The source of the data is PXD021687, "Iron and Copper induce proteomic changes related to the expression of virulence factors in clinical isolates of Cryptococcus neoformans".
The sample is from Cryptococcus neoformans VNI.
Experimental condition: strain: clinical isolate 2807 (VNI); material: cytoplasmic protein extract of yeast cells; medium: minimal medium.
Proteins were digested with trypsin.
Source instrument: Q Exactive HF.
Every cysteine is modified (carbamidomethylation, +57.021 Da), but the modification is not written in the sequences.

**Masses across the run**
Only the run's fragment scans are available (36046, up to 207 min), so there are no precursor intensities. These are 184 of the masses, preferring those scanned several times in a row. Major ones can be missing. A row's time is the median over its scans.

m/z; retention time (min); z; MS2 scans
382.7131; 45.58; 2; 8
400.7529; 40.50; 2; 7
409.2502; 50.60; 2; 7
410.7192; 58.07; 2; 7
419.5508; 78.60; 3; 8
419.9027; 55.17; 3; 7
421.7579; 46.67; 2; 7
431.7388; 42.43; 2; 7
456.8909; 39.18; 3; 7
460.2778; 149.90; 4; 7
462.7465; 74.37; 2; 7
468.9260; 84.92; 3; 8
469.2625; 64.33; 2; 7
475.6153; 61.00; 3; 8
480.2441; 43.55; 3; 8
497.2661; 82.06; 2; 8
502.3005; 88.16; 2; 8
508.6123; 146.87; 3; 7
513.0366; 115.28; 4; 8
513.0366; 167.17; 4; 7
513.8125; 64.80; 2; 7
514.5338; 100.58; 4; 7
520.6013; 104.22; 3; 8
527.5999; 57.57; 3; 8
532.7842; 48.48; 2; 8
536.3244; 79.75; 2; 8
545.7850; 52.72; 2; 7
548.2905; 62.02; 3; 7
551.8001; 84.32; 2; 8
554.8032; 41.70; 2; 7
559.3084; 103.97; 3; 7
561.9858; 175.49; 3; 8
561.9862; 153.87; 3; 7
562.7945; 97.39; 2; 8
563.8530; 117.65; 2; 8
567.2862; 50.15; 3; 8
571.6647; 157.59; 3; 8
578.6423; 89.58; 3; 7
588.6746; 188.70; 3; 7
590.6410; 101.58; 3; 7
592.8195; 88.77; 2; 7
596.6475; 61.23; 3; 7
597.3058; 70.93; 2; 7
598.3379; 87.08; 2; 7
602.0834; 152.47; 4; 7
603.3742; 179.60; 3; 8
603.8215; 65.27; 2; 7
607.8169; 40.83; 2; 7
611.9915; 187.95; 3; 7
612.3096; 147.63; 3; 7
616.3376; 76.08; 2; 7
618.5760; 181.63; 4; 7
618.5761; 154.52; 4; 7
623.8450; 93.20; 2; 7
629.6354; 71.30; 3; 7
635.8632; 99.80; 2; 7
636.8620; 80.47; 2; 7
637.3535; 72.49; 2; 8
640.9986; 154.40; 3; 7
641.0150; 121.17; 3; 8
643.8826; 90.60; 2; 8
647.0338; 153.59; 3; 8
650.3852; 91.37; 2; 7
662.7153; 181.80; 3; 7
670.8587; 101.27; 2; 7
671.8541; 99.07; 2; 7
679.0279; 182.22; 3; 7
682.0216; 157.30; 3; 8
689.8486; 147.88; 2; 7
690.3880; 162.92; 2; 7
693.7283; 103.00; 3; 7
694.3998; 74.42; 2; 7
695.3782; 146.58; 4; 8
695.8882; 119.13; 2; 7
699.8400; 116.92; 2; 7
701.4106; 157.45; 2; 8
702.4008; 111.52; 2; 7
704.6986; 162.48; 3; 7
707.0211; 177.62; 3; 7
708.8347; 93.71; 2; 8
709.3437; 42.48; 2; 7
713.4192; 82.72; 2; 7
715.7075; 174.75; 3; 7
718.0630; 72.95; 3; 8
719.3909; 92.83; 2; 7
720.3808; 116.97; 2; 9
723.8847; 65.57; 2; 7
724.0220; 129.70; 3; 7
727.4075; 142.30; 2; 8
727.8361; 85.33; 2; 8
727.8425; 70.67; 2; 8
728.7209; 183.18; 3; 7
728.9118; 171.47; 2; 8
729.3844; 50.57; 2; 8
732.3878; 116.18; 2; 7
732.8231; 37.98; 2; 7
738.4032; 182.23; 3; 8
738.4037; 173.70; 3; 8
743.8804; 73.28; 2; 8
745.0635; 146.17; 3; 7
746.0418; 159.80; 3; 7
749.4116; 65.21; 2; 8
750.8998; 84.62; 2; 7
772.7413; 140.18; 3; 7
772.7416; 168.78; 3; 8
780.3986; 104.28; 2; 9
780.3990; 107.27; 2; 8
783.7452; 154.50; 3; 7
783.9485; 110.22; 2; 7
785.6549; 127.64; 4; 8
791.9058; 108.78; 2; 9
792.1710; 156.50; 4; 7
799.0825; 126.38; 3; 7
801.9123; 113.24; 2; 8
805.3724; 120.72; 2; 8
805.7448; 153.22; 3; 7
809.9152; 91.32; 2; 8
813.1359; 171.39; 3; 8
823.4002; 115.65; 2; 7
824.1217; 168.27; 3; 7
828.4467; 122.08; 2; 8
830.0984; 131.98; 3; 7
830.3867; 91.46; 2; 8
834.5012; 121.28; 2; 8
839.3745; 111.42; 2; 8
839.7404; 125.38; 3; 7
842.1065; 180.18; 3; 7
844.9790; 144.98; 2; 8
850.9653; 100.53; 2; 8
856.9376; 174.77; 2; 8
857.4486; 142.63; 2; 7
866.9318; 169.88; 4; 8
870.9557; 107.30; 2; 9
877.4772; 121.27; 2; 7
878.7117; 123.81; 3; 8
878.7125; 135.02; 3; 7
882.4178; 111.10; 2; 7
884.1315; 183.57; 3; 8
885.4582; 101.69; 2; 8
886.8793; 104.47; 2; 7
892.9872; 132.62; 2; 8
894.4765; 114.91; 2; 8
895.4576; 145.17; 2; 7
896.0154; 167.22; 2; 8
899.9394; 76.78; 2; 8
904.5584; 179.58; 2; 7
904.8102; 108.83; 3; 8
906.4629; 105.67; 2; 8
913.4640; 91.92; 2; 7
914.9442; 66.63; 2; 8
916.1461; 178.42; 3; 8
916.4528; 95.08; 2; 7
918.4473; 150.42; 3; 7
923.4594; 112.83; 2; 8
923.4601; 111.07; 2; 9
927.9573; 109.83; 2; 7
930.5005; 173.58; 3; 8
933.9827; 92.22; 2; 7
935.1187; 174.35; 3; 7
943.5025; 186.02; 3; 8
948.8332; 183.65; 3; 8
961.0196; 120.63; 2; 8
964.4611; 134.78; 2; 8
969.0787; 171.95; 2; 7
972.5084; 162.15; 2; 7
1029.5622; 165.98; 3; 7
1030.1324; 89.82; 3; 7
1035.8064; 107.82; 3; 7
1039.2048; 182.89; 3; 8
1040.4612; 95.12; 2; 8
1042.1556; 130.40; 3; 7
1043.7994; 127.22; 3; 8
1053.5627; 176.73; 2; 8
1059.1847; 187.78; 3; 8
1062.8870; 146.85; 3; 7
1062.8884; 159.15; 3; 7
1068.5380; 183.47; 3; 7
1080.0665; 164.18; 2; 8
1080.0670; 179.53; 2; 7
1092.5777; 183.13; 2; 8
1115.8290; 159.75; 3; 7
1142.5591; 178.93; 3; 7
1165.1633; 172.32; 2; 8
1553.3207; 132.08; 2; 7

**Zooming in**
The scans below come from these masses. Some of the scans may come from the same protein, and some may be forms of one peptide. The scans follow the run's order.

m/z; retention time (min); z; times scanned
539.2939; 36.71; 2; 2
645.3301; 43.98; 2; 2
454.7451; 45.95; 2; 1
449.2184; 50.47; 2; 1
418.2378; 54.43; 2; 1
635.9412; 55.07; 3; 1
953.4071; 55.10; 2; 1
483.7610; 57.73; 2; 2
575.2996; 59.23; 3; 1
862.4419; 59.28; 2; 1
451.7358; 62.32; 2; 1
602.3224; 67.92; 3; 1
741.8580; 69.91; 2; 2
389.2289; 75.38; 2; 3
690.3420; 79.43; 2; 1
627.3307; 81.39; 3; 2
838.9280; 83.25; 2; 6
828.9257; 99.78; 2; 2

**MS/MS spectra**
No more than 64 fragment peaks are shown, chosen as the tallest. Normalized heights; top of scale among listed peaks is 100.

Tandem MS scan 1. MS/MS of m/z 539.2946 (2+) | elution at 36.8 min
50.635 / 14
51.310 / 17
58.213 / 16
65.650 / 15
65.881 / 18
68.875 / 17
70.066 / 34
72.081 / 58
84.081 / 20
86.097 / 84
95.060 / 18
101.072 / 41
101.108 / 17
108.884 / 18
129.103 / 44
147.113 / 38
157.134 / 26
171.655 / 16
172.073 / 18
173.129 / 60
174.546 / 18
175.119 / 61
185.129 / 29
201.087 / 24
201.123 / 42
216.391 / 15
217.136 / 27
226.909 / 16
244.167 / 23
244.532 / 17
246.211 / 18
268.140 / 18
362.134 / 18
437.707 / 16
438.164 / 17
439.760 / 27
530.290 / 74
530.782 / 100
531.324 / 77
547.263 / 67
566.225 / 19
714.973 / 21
Peak identities: nothing assigned
Best candidate: none found

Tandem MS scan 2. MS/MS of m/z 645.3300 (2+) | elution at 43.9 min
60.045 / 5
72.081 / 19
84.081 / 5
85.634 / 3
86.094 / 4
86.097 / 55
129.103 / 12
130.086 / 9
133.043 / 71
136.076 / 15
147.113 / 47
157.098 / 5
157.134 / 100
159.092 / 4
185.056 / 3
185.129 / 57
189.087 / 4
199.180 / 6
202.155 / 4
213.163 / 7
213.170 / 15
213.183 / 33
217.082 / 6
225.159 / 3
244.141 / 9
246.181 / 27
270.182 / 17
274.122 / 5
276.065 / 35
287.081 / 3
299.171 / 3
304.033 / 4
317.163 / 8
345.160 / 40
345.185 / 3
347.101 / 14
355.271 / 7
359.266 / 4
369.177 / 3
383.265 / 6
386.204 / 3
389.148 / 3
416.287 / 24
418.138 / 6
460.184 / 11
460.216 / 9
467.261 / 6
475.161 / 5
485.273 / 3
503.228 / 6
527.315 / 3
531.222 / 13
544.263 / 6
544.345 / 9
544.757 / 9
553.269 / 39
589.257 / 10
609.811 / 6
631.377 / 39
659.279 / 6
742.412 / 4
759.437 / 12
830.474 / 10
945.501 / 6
Peak identities:
imm(S)	60.045
imm(V)	72.081
imm(K-NH3)	84.081
imm(L/I)	86.097
y1-H2O	129.103
y1-NH3	130.086
imm(C(cam))	133.043
y1	147.113
a2	157.134
b2	185.129
y2	246.181
internal GLV	270.182
internal LC	274.122
internal CD	276.065
internal QGL	299.171
a3	317.163
b3	345.160
internal CDA	347.101
y3	359.266
internal SQGL	386.204
internal LCD	389.148
y4	416.287
b4	460.184
internal CDAQ	475.161
a5	503.228
y5-NH3	527.315
b5	531.222
y10-H2O++	544.263
y5	544.345
y10-NH3++	544.757
y10++	553.269
y11++	609.811
y6	631.377
b6	659.279
y7-NH3	742.412
y7	759.437
y8	830.474
y9	945.501
Best candidate: ALCDAQSQGLVK
Posterior probability: 99%

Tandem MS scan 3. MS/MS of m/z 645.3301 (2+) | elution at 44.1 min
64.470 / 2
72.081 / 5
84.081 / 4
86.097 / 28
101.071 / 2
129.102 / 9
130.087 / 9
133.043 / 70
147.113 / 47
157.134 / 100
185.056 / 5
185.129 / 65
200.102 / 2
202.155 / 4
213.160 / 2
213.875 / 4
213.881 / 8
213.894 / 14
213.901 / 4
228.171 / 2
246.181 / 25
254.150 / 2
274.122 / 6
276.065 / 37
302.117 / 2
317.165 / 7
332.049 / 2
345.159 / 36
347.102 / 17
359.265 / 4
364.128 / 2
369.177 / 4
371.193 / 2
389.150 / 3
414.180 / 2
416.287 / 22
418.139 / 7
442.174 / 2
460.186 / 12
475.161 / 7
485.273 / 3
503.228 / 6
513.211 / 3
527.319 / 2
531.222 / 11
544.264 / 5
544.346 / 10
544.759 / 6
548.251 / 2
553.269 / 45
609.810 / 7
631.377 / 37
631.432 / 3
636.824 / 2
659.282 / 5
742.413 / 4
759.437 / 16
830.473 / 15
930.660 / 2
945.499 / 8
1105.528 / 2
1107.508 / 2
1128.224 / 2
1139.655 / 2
The same precursor as scan 2 and at about the same time. The peaks in common include that scan's y4, y5, y6, y7, y8, y9, y10++ and y11++.
Peak identities:
imm(V)	72.081
imm(K-NH3)	84.081
imm(L/I)	86.097
imm(Q)	101.071
y1-H2O	129.102
y1-NH3	130.087
imm(C(cam))	133.043
y1	147.113
a2	157.134
b2	185.129
internal AQ	200.102
internal LV	213.160
y2-H2O	228.171
y2	246.181
internal LC	274.122
internal CD	276.065
a3	317.165
b3	345.159
internal CDA	347.102
y3	359.265
internal LCD	389.150
y4	416.287
b4-H2O	442.174
b4	460.186
internal CDAQ	475.161
a5	503.228
b5-H2O	513.211
y5-NH3	527.319
b5	531.222
y10-H2O++	544.264
y5	544.346
y10-NH3++	544.759
y10++	553.269
y11++	609.810
y6	631.377
b6	659.282
y7-NH3	742.413
y7	759.437
y8	830.473
y9	945.499
y10	1105.528
Best candidate: ALCDAQSQGLVK
Posterior probability: 99%

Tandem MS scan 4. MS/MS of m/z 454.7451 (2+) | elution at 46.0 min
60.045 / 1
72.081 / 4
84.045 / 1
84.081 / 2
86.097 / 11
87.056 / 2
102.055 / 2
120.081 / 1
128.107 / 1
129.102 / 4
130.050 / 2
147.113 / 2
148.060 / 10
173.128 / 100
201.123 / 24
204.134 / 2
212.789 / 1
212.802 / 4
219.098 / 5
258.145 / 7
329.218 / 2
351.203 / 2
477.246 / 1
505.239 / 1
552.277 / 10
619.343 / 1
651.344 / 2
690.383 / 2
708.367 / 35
Peak identities:
a1	60.045
imm(V)	72.081
imm(K-NH3)	84.081
imm(L/I)	86.097
imm(N)	87.056
imm(F)	120.081
y1-H2O	129.102
y1	147.113
a2	173.128
b2	201.123
y2	204.134
b3	258.145
y3	351.203
y5	552.277
y6	651.344
y7	708.367
Best candidate: SIGVSNFGK
Posterior probability: 99%

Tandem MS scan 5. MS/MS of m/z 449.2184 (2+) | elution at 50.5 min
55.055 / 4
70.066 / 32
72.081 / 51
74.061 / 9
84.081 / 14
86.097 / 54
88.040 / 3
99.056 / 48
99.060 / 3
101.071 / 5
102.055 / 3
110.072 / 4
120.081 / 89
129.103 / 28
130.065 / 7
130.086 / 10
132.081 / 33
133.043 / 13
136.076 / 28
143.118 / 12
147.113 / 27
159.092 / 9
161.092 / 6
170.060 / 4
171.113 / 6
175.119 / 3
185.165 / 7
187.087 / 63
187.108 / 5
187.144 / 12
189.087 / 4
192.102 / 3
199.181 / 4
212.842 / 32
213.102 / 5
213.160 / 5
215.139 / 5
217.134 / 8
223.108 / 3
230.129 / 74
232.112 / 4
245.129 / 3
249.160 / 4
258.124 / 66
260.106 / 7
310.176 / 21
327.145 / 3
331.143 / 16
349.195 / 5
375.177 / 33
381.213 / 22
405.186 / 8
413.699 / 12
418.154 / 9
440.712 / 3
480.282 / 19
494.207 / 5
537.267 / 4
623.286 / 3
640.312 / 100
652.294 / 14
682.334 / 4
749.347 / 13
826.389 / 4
Peak identities:
imm(V)	72.081
imm(K-NH3)	84.081
y1-H2O	129.103
y1-NH3	130.086
imm(C(cam))	133.043
imm(Y)	136.076
internal VA-CO	143.118
y1	147.113
imm(W)	159.092
internal VA	171.113
a2	230.129
internal CV-CO	232.112
b2	258.124
internal CV	260.106
y2	310.176
internal CVA	331.143
y3	381.213
y6-NH3++	405.186
y6++	413.699
b3	418.154
y4	480.282
internal CVAY	494.207
y5-NH3	623.286
y5	640.312
y6	826.389
Best candidate: AWCVAYK
Posterior probability: 99%

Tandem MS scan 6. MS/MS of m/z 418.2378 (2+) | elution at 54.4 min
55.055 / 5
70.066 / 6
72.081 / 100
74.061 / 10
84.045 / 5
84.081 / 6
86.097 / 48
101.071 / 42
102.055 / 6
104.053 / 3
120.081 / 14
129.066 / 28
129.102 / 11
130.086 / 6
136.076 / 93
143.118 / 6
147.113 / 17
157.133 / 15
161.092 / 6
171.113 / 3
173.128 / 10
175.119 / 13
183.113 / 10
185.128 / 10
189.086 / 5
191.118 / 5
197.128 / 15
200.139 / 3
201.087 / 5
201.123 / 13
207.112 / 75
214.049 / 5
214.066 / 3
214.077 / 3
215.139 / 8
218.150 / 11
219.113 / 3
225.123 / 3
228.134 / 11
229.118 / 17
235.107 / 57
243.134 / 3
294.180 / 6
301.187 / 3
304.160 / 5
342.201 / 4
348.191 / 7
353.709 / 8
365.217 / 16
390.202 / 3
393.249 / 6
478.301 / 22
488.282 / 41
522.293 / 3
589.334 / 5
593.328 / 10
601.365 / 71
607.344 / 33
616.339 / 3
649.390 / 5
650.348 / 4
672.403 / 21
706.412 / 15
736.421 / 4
Peak identities:
imm(V)	72.081
imm(E-H2O)	84.045
imm(K-NH3)	84.081
imm(L/I)	86.097
a2	101.071
imm(E)	102.055
imm(F)	120.081
b2	129.066
y1-H2O	129.102
y1-NH3	130.086
y1	147.113
a3	200.139
y2-NH3	201.123
y2	218.150
b3	228.134
internal VEI	342.201
y3-NH3	348.191
y6++	353.709
y3	365.217
internal EIF	390.202
y4	478.301
y5-H2O	589.334
y5	607.344
y6	706.412
Best candidate: GAVEIFAK with an M+1 precursor
Posterior probability: 90%
Other possibilities: YALALER [10%]
Another sequence also explains some of the peaks.

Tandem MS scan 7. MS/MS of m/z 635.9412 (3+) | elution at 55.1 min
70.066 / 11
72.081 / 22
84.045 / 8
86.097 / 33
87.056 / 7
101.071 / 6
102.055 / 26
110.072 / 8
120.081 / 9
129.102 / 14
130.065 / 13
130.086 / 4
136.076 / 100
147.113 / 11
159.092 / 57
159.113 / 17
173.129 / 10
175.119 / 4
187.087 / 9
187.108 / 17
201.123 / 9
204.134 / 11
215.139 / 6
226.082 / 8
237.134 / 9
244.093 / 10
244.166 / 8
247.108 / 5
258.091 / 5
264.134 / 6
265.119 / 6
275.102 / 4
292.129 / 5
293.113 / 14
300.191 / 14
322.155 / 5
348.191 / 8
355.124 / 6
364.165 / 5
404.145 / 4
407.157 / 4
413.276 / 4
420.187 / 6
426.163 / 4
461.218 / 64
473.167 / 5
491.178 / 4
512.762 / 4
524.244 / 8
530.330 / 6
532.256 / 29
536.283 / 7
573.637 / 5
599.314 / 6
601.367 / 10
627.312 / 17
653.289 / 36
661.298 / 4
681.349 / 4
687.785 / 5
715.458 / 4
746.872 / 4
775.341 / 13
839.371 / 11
Peak identities:
imm(P)	70.066
imm(V)	72.081
imm(E-H2O)	84.045
imm(N)	87.056
imm(E)	102.055
imm(H)	110.072
y1-H2O	129.102
y1-NH3	130.086
imm(Y)	136.076
y1	147.113
imm(W)	159.092
y2-NH3	187.108
y2	204.134
internal EN-H2O	226.082
b2	237.134
internal EN	244.093
internal PC	258.091
internal YE-CO	265.119
internal YE-H2O	275.102
internal YE	293.113
y3	364.165
internal YEN	407.157
b7++	420.187
y4	461.218
b5	524.244
y5	532.256
b6	653.289
y6	661.298
b11++	687.785
y7	775.341
b7	839.371
Best candidate: HVDTAEWYENEAPCGK
Posterior probability: 99%

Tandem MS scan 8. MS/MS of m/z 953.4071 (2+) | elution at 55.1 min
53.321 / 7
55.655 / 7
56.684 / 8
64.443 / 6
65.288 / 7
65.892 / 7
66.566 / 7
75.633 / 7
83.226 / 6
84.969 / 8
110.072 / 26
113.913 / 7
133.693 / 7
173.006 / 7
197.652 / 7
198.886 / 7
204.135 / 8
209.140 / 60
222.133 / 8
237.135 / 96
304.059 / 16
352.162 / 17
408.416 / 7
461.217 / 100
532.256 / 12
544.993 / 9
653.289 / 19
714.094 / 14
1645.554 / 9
Same neutral mass as scan 7, in a different charge state and at about the same time. Recurring here: scan 7's b2, b6, y2, y4 and y5.
Peak identities:
imm(H)	110.072
y2	204.135
a2	209.140
b2	237.135
b3	352.162
y4	461.217
y5	532.256
b6	653.289
Best candidate: HVDTAEWYENEAPCGK
Posterior probability: 90%

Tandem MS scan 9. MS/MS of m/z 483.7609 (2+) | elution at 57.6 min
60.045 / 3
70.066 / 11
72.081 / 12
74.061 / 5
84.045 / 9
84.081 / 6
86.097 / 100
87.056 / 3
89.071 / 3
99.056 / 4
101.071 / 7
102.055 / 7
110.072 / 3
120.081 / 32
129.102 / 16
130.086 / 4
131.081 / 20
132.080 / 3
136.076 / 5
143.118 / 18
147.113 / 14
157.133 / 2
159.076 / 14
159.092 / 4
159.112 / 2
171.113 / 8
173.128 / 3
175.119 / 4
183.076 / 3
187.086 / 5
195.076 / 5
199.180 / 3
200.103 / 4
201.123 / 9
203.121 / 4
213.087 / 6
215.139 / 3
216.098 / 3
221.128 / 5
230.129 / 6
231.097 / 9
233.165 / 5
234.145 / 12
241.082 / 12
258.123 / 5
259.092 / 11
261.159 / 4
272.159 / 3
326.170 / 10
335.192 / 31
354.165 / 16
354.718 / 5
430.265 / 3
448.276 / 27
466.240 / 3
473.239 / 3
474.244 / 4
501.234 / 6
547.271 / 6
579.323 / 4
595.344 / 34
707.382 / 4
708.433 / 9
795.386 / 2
Peak identities:
imm(S)	60.045
imm(T)	74.061
imm(E-H2O)	84.045
imm(K-NH3)	84.081
imm(L/I)	86.097
a1	102.055
imm(F)	120.081
y1-H2O	129.102
y1-NH3	130.086
y1	147.113
internal LT	215.139
a2	231.097
internal IF-CO	233.165
y2	234.145
b2-H2O	241.082
b2	259.092
internal IF	261.159
y3	335.192
b3-H2O	354.165
y6++	354.718
y4-H2O	430.265
y4	448.276
b4-H2O	501.234
y5	595.344
y6	708.433
Best candidate: EEIFLTSK
Posterior probability: 99%

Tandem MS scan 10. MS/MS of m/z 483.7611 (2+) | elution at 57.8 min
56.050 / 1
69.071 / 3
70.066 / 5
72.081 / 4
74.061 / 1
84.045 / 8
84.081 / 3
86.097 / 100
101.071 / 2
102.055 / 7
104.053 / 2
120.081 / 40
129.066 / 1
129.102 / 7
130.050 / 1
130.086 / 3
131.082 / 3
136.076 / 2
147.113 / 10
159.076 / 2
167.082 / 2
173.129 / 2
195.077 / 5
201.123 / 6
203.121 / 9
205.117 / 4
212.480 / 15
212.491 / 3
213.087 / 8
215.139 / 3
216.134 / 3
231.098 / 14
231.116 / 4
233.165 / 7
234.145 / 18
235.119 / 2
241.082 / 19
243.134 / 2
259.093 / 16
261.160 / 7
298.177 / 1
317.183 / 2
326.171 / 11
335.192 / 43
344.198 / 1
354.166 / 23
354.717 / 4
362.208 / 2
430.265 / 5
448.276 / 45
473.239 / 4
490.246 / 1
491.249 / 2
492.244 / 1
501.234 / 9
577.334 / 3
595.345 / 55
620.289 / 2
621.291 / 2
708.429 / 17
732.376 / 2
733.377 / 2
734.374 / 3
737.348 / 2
The same precursor as scan 9 and at about the same time. Recurring here: scan 9's b2, y1, y2, y3, y4, y5, y6 and y6++.
Peak identities:
imm(T)	74.061
imm(E-H2O)	84.045
imm(K-NH3)	84.081
imm(L/I)	86.097
a1	102.055
imm(F)	120.081
y1-H2O	129.102
y1-NH3	130.086
y1	147.113
internal LT	215.139
y2-H2O	216.134
a2	231.098
internal IF-CO	233.165
y2	234.145
b2-H2O	241.082
internal EI	243.134
b2	259.093
internal IF	261.160
y5++	298.177
y3-H2O	317.183
y3	335.192
internal FLT-H2O	344.198
b3-H2O	354.166
y6++	354.717
internal FLT	362.208
y4-H2O	430.265
y4	448.276
b4-H2O	501.234
y5-H2O	577.334
y5	595.345
y6	708.429
b6	733.377
Best candidate: EEIFLTSK
Posterior probability: 99%

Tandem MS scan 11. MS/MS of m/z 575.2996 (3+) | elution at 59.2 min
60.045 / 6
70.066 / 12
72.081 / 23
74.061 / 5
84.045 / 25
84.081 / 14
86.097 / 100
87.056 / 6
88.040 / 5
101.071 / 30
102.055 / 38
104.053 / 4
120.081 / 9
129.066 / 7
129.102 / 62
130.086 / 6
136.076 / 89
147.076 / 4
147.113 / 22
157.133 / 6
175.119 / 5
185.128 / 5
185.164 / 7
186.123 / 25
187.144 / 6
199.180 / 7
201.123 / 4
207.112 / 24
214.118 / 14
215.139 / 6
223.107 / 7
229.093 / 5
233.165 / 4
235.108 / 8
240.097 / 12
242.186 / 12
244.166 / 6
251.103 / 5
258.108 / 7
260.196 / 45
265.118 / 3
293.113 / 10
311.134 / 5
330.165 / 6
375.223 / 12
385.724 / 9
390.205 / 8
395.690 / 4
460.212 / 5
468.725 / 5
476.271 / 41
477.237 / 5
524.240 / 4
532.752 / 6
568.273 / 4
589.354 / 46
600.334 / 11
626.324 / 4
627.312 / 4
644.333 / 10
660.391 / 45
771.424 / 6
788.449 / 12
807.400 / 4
Peak identities:
imm(S)	60.045
y1++	74.061
imm(E-H2O)	84.045
imm(K-NH3)	84.081
imm(L/I)	86.097
imm(N)	87.056
imm(D)	88.040
imm(Q)	101.071
imm(E)	102.055
y1-H2O	129.102
y1-NH3	130.086
imm(Y)	136.076
y1	147.113
internal AL-CO	157.133
internal AL	185.128
internal LT-CO	187.144
internal LT	215.139
internal SY-CO	223.107
internal NN	229.093
internal EQ-H2O	240.097
b2	242.186
internal SY	251.103
internal EQ	258.108
y2	260.196
internal YE-CO	265.118
internal YE	293.113
internal LTD	330.165
y3	375.223
y7-H2O++	385.724
b7-NH3++	395.690
b8-NH3++	460.212
b8++	468.725
y4	476.271
b9-NH3++	524.240
b9++	532.752
b10++	568.273
y5	589.354
b6-H2O	626.324
b6-NH3	627.312
b6	644.333
y6	660.391
y7-NH3	771.424
y7	788.449
b7	807.400
Best candidate: LKNNSSYEQALTDLK
Posterior probability: 99%

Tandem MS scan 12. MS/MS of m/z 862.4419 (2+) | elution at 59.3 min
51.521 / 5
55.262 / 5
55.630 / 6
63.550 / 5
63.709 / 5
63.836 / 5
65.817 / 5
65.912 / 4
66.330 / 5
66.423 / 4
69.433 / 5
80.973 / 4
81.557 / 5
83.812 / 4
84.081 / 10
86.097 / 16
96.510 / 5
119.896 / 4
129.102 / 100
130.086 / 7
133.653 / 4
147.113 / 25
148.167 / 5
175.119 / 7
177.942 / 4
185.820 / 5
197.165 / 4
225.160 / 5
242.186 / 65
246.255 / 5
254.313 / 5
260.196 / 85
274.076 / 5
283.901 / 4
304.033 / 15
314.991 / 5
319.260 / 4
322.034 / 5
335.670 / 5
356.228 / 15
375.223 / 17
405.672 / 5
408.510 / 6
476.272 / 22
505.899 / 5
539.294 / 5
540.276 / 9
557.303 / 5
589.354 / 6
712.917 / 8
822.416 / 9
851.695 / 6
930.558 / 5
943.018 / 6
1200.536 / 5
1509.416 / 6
Same neutral mass as scan 11, at another charge and at about the same time. Shared peaks include scan 11's b2, y1, y2, y3, y4 and y5.
Peak identities:
imm(K-NH3)	84.081
imm(L/I)	86.097
y1-H2O	129.102
y1-NH3	130.086
y1	147.113
b2-NH3	225.160
b2	242.186
y2	260.196
b3	356.228
y3	375.223
y4	476.272
b5-H2O	539.294
b5-NH3	540.276
b5	557.303
y5	589.354
Best candidate: LKNNSSYEQALTDLK
Posterior probability: 90%

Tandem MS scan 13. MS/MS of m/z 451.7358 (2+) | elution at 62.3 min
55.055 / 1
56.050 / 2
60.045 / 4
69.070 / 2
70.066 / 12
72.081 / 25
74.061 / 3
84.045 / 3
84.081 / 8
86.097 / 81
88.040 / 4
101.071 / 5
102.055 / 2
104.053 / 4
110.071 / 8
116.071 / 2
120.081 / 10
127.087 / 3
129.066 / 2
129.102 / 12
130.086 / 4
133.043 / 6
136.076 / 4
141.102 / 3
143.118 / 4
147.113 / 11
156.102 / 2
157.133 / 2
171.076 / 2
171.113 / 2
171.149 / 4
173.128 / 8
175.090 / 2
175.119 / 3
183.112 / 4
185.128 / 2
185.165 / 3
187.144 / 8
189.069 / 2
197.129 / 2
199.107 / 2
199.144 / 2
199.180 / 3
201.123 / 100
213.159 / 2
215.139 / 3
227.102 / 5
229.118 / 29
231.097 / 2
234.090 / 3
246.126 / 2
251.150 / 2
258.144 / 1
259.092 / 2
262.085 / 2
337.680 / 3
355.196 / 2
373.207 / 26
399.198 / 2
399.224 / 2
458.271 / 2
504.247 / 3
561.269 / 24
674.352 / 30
Peak identities:
imm(P)	70.066
imm(E-H2O)	84.045
imm(K-NH3)	84.081
imm(L/I)	86.097
a1	88.040
imm(E)	102.055
imm(M)	104.053
y1-H2O	129.102
y1-NH3	130.086
internal IG-CO	143.118
y1	147.113
internal IG	171.113
internal GM	189.069
internal PE-CO	199.107
a2	201.123
internal PE	227.102
b2	229.118
y2-H2O	258.144
y6++	337.680
y3-H2O	355.196
y3	373.207
b4	399.224
y4	504.247
y5	561.269
y6	674.352
Best candidate: DIIGMPEK
Posterior probability: 99%

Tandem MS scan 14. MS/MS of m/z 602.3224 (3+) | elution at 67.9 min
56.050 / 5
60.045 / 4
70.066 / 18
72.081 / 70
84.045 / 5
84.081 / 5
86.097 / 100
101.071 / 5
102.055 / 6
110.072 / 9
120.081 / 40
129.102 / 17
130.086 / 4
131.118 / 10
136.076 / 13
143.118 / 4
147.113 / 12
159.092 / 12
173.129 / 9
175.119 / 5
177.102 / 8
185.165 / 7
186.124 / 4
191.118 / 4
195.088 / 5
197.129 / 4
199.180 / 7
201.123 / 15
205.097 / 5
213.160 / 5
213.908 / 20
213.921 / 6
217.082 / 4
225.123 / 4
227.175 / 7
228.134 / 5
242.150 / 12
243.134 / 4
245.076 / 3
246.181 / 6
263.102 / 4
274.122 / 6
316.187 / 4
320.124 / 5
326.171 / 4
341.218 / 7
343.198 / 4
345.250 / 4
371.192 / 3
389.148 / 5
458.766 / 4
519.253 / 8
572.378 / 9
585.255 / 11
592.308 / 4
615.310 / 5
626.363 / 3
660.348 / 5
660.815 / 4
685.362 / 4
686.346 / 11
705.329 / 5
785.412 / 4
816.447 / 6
Peak identities:
imm(S)	60.045
imm(V)	72.081
imm(E-H2O)	84.045
imm(K-NH3)	84.081
imm(E)	102.055
imm(F)	120.081
y1-H2O	129.102
y1-NH3	130.086
y1	147.113
y3++	173.129
internal AVG	228.134
y2	246.181
internal GFD	320.124
y3	345.250
y6	572.378
b6	615.310
b7	686.346
b8	785.412
y8	816.447
Best candidate: KSGNEVAVGFDEGAVVVK
Posterior probability: 90%

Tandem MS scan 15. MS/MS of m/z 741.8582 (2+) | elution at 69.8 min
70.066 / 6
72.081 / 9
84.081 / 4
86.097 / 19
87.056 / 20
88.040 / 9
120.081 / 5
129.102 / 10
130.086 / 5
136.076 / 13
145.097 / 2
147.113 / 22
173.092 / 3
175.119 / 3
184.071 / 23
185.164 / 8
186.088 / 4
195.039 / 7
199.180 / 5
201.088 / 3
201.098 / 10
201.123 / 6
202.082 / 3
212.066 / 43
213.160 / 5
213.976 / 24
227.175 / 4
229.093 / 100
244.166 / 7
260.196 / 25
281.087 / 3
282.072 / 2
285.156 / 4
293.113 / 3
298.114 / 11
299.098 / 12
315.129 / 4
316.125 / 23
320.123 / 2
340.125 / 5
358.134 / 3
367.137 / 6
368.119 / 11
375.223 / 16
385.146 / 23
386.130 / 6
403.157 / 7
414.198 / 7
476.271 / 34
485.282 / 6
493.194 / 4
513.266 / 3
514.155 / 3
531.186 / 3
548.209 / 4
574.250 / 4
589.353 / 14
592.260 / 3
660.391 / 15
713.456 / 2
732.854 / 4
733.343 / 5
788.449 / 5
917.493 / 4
Against scan 12, this peptide measures about 241.17 Da lighter. Recurring here: scan 12's y1, y2, y3, y4 and y5.
Peak identities:
imm(K-NH3)	84.081
imm(L/I)	86.097
a1	87.056
imm(D)	88.040
y1-H2O	129.102
y1-NH3	130.086
imm(Y)	136.076
y1	147.113
internal NS-H2O	184.071
a2	201.098
internal NS	202.082
b2-NH3	212.066
b2	229.093
y2	260.196
internal YE	293.113
b3-H2O	298.114
b3-NH3	299.098
b3	316.125
y3	375.223
b4-H2O	385.146
b4-NH3	386.130
b4	403.157
y4	476.271
b5-H2O	548.209
y5	589.353
y6	660.391
precursor-H2O++	732.854
precursor-NH3++	733.343
y7	788.449
y8	917.493
Best candidate: NNSSYEQALTDLK
Posterior probability: 99%

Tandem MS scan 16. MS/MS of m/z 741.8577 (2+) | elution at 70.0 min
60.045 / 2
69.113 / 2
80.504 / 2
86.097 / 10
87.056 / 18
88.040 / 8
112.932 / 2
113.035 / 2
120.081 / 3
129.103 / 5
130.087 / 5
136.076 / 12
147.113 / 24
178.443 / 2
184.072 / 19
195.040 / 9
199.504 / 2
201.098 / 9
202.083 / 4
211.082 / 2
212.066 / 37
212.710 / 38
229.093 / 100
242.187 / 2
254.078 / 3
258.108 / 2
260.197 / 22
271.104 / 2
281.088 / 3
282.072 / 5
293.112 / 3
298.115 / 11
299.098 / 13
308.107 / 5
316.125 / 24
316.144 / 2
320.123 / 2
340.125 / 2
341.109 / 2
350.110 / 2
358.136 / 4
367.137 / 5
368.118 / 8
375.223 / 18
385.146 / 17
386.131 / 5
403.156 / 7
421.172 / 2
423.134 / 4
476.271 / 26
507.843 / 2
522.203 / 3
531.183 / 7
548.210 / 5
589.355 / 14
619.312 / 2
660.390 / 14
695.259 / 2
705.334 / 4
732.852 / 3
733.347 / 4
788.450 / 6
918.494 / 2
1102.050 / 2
The same precursor as scan 15 and at about the same time. Shared peaks include scan 15's b4, y1, y2, y3, y4, y5, y6 and y7.
Peak identities:
imm(S)	60.045
imm(L/I)	86.097
a1	87.056
imm(D)	88.040
y1-H2O	129.103
y1-NH3	130.087
imm(Y)	136.076
y1	147.113
internal NS-H2O	184.072
a2	201.098
internal NS	202.083
b2-H2O	211.082
b2-NH3	212.066
b2	229.093
y2-H2O	242.187
internal EQ	258.108
y2	260.197
internal YE	293.112
b3-H2O	298.115
b3-NH3	299.098
b3	316.125
y3	375.223
b4-H2O	385.146
b4-NH3	386.131
b4	403.156
internal YEQ	421.172
y4	476.271
b5-H2O	548.210
y5	589.355
y6	660.390
b6	695.259
precursor-H2O++	732.852
precursor-NH3++	733.347
y7	788.450
Best candidate: NNSSYEQALTDLK
Posterior probability: 99%

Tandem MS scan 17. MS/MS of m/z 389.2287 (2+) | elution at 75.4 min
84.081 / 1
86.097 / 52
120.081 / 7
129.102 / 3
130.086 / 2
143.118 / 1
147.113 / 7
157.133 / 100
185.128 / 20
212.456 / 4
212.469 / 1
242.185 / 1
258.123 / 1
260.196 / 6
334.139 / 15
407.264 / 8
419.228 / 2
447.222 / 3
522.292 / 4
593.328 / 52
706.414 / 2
Peak identities:
imm(K-NH3)	84.081
imm(L/I)	86.097
imm(F)	120.081
y1-H2O	129.102
y1-NH3	130.086
y1	147.113
a2	157.133
b2	185.128
y2-H2O	242.185
y2	260.196
internal ADF	334.139
y3	407.264
internal IADF	447.222
y4	522.292
y5	593.328
y6	706.414
Best candidate: AIADFLK
Posterior probability: 99%

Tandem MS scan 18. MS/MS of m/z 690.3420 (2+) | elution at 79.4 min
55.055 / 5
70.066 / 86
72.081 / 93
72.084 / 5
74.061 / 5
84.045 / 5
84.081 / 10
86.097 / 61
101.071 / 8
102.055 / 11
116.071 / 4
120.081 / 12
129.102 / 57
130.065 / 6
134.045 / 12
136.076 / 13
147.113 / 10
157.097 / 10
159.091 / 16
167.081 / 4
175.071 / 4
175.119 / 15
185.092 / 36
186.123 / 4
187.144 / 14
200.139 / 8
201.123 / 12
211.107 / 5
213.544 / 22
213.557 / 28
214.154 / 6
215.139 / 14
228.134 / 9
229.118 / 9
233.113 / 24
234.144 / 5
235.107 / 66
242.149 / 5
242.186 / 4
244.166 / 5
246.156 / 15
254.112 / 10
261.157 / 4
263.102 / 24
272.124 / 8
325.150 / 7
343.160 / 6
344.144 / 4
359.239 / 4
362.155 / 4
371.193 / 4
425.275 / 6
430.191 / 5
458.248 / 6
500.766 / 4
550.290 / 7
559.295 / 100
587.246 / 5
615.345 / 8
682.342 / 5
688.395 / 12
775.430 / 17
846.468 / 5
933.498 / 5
Peak identities:
imm(P)	70.066
imm(E-H2O)	84.045
imm(L/I)	86.097
imm(E)	102.055
imm(F)	120.081
internal PS-CO	157.097
internal PS-H2O	167.081
internal SS	175.071
y1	175.119
internal PS	185.092
a2	235.107
y2	246.156
internal PSS-H2O	254.112
b2	263.102
internal PSS	272.124
internal PSSA	343.160
y3	359.239
internal PSSAS	430.191
y9-H2O++	458.248
y11-H2O++	550.290
y11++	559.295
b6-H2O	587.246
y6	688.395
y7	775.430
y8	846.468
y9	933.498
Best candidate: DFPSSASSELIAR
Posterior probability: 99%

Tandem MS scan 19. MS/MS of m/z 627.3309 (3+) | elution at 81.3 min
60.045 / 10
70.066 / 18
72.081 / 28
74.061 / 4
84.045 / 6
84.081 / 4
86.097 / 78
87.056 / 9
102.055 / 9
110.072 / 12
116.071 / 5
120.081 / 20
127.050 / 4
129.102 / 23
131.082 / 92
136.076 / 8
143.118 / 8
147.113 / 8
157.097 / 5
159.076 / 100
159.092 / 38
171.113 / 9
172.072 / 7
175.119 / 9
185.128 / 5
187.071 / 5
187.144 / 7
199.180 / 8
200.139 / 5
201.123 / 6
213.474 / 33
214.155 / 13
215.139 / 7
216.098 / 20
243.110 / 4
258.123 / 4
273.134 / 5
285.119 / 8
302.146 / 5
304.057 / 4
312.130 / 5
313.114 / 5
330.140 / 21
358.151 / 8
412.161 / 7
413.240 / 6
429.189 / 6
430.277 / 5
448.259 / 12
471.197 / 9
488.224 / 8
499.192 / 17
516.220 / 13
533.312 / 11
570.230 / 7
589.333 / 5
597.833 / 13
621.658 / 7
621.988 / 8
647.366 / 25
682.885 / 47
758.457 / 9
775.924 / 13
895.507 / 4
Peak identities:
a1	60.045
imm(V)	72.081
imm(T)	74.061
imm(E-H2O)	84.045
imm(L/I)	86.097
imm(N)	87.056
imm(E)	102.055
imm(H)	110.072
a2	131.082
internal AV-CO	143.118
b2	159.076
imm(W)	159.092
internal AV	171.113
internal GN	172.072
y1	175.119
internal LA	185.128
internal EG	187.071
internal TL-CO	187.144
internal TL	215.139
b3	216.098
internal AGN	243.110
internal WA	258.123
a4	302.146
b4-H2O	312.130
b4-NH3	313.114
b4	330.140
internal GNW	358.151
internal AGNW	429.189
y4	430.277
y9++	448.259
a5	488.224
b5-NH3	499.192
b5	516.220
y11++	533.312
b6-NH3	570.230
y12++	597.833
precursor-NH3+++	621.658
precursor-NH3+++ M+1	621.988
y13++	647.366
y14++	682.885
y8	758.457
y15++	775.924
y9	895.507
Best candidate: SAGNWAVEGIHGGTLLAAR
Posterior probability: 99%

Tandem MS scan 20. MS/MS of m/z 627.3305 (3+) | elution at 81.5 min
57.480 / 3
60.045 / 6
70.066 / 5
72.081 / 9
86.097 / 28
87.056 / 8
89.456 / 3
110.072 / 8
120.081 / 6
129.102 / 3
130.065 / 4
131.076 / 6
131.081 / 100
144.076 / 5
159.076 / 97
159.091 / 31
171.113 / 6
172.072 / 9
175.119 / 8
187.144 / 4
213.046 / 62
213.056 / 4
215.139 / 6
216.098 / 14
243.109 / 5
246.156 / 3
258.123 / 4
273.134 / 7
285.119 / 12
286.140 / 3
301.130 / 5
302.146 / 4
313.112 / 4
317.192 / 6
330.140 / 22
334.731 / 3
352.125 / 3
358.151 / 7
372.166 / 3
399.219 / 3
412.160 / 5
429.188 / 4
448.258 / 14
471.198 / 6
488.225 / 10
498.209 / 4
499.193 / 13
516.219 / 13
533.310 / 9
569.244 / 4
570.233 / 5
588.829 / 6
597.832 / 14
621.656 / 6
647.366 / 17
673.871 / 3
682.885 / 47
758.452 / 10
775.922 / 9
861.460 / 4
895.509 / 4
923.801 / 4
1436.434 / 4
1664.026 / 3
Same precursor as scan 19 and at about the same time. Shared peaks include scan 19's y8, y9, y9++, y11++, y12++, y13++, y14++ and y15++.
Peak identities:
a1	60.045
imm(V)	72.081
imm(L/I)	86.097
imm(N)	87.056
imm(H)	110.072
a2	131.081
internal GN-CO	144.076
b2	159.076
imm(W)	159.091
internal AV	171.113
internal GN	172.072
y1	175.119
internal TL-CO	187.144
internal TL	215.139
b3	216.098
internal AGN	243.109
y2	246.156
internal WA	258.123
internal NW-CO	273.134
internal VEG	286.140
internal NW	301.130
a4	302.146
b4-NH3	313.112
y3	317.192
b4	330.140
internal GNW	358.151
internal NWA	372.166
internal AGNW	429.188
y9++	448.258
a5	488.225
b5-H2O	498.209
b5-NH3	499.193
b5	516.219
y11++	533.310
b6-H2O	569.244
b6-NH3	570.233
y12-H2O++	588.829
y12++	597.832
precursor-NH3+++	621.656
y13++	647.366
y14++	682.885
y8	758.452
y15++	775.922
y17++	861.460
y9	895.509
Best candidate: SAGNWAVEGIHGGTLLAAR
Posterior probability: 99%

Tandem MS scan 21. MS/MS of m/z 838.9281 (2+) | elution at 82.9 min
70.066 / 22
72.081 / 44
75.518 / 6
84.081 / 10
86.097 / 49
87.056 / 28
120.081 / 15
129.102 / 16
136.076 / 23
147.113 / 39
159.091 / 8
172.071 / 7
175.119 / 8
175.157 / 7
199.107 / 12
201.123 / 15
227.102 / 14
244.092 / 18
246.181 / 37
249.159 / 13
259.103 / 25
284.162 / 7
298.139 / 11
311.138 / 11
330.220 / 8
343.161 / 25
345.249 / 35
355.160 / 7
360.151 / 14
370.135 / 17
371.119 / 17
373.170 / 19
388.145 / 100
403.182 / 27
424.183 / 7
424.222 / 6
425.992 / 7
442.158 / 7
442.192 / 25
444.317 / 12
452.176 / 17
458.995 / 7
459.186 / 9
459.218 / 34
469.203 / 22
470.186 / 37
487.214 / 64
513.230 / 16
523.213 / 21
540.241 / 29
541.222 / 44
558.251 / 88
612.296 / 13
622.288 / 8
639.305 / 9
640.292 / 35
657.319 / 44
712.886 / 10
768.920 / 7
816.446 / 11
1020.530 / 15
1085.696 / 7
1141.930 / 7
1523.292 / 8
Relative to scan 14, the neutral mass is about 128.10 Da lighter. The peaks in common include scan 14's y1, y2, y3 and y8. Moved by the same mass: that scan's b6 to 487.214 (b5 here), b7 to 558.251 (b6 here), b8 to 657.319 (b7 here).
Peak identities:
imm(V)	72.081
imm(K-NH3)	84.081
imm(N)	87.056
imm(F)	120.081
y1-H2O	129.102
y1	147.113
internal GN	172.071
internal NE	244.092
y2	246.181
b3	259.103
internal NEV	343.161
y3	345.249
a4	360.151
b4-H2O	370.135
b4-NH3	371.119
b4	388.145
y4	444.317
a5	459.218
b5-H2O	469.203
b5-NH3	470.186
b5	487.214
b6-H2O	540.241
b6-NH3	541.222
b6	558.251
b7-H2O	639.305
b7-NH3	640.292
b7	657.319
y8	816.446
y10	1020.530
Best candidate: SGNEVAVGFDEGAVVVK
Posterior probability: 99%

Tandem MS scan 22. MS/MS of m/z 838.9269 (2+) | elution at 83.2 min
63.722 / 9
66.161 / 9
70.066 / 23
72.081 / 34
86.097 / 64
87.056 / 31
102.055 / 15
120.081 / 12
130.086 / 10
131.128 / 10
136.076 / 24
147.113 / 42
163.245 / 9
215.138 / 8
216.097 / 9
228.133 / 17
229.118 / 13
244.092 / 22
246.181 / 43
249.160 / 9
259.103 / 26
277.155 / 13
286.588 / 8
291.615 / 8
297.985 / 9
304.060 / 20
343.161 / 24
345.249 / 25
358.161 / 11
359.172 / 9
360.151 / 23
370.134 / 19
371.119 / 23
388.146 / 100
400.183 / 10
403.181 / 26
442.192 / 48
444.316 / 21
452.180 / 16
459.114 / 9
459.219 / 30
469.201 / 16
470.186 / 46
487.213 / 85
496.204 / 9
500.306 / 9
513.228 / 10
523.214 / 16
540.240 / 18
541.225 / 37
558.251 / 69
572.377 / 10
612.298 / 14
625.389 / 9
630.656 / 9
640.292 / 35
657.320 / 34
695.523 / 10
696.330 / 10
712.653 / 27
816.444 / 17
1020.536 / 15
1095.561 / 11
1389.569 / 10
The same precursor as scan 21 and at about the same time. Shared peaks include that scan's b6, b7, y1, y2, y3, y4, y8 and y10.
Peak identities:
imm(V)	72.081
imm(N)	87.056
imm(E)	102.055
imm(F)	120.081
y1-NH3	130.086
y1	147.113
internal NE-CO	216.097
internal AVG	228.133
internal EV	229.118
internal NE	244.092
y2	246.181
b3	259.103
internal NEV	343.161
y3	345.249
a4	360.151
b4-H2O	370.134
b4-NH3	371.119
b4	388.146
internal GNEV	400.183
y4	444.316
a5	459.219
b5-H2O	469.201
b5-NH3	470.186
b5	487.213
b6-H2O	540.240
b6-NH3	541.225
b6	558.251
y6	572.377
b7-NH3	640.292
b7	657.320
b8-H2O	696.330
y8	816.444
y10	1020.536
Best candidate: SGNEVAVGFDEGAVVVK
Posterior probability: 99%

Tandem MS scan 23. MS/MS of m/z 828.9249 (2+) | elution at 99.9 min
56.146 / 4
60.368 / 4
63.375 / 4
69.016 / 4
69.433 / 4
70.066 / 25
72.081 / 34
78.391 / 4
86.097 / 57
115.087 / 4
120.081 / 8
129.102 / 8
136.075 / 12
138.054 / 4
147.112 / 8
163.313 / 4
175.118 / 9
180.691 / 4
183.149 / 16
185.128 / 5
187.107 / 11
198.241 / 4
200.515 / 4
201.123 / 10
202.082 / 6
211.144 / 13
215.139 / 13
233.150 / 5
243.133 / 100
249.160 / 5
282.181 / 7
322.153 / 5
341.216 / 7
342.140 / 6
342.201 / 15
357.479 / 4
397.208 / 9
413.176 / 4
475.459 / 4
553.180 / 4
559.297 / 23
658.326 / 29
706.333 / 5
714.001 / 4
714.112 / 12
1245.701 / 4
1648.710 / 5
Peak identities: nothing assigned
Best candidate: unknown

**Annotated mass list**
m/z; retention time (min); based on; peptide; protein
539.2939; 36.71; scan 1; unlabelled; -
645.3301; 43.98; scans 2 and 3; ALCDAQSQGLVK; Aldo-keto reductase (J9VRB4)
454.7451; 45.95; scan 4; SIGVSNFGK; Aldo-keto reductase (J9VRB4)
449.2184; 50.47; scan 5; AWCVAYK; Coatomer subunit beta' (J9VLV1)
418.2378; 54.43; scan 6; GAVEIFAK with an M+1 precursor; Catalase (J9VJW0)
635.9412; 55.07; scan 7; HVDTAEWYENEAPCGK; Aldo-keto reductase (J9VRB4)
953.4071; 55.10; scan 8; HVDTAEWYENEAPCGK; Aldo-keto reductase (J9VRB4)
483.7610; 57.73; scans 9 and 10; EEIFLTSK; Aldo-keto reductase (J9VRB4)
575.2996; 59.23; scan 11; LKNNSSYEQALTDLK; Aldo-keto reductase (J9VRB4)
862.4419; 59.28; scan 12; LKNNSSYEQALTDLK; Aldo-keto reductase (J9VRB4)
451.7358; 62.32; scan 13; DIIGMPEK; Myo-inositol 2-dehydrogenase (J9VZI6)
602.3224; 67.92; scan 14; KSGNEVAVGFDEGAVVVK; Coatomer subunit beta' (J9VLV1)
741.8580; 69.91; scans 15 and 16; NNSSYEQALTDLK; Aldo-keto reductase (J9VRB4)
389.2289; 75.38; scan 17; AIADFLK; Aldo-keto reductase (J9VRB4)
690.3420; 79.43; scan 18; DFPSSASSELIAR; Myo-inositol 2-dehydrogenase (J9VZI6)
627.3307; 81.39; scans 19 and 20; SAGNWAVEGIHGGTLLAAR; Coatomer subunit beta' (J9VLV1)
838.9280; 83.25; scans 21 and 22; SGNEVAVGFDEGAVVVK; Coatomer subunit beta' (J9VLV1)
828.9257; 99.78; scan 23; unlabelled; -

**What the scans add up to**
- Scans 2, 3, 4, 7, 8, 9, 10, 11, 12, 15, 16 and 17: 7 peptides of Aldo-keto reductase (CNAG_07801, J9VRB4). These scans cover residues 70-92, 99-121 and 153-173 of its 303 residues.
- Scans 5, 14, 19, 20, 21 and 22: 4 peptides of Coatomer subunit beta' (CNAG_04074, J9VLV1). These scans cover residues 274-298 and 428-446 of its 829 residues.
- Scans 13 and 18: 2 peptides of Myo-inositol 2-dehydrogenase (CNAG_01878, J9VZI6). These scans cover residues 177-189 and 228-235 of its 367 residues.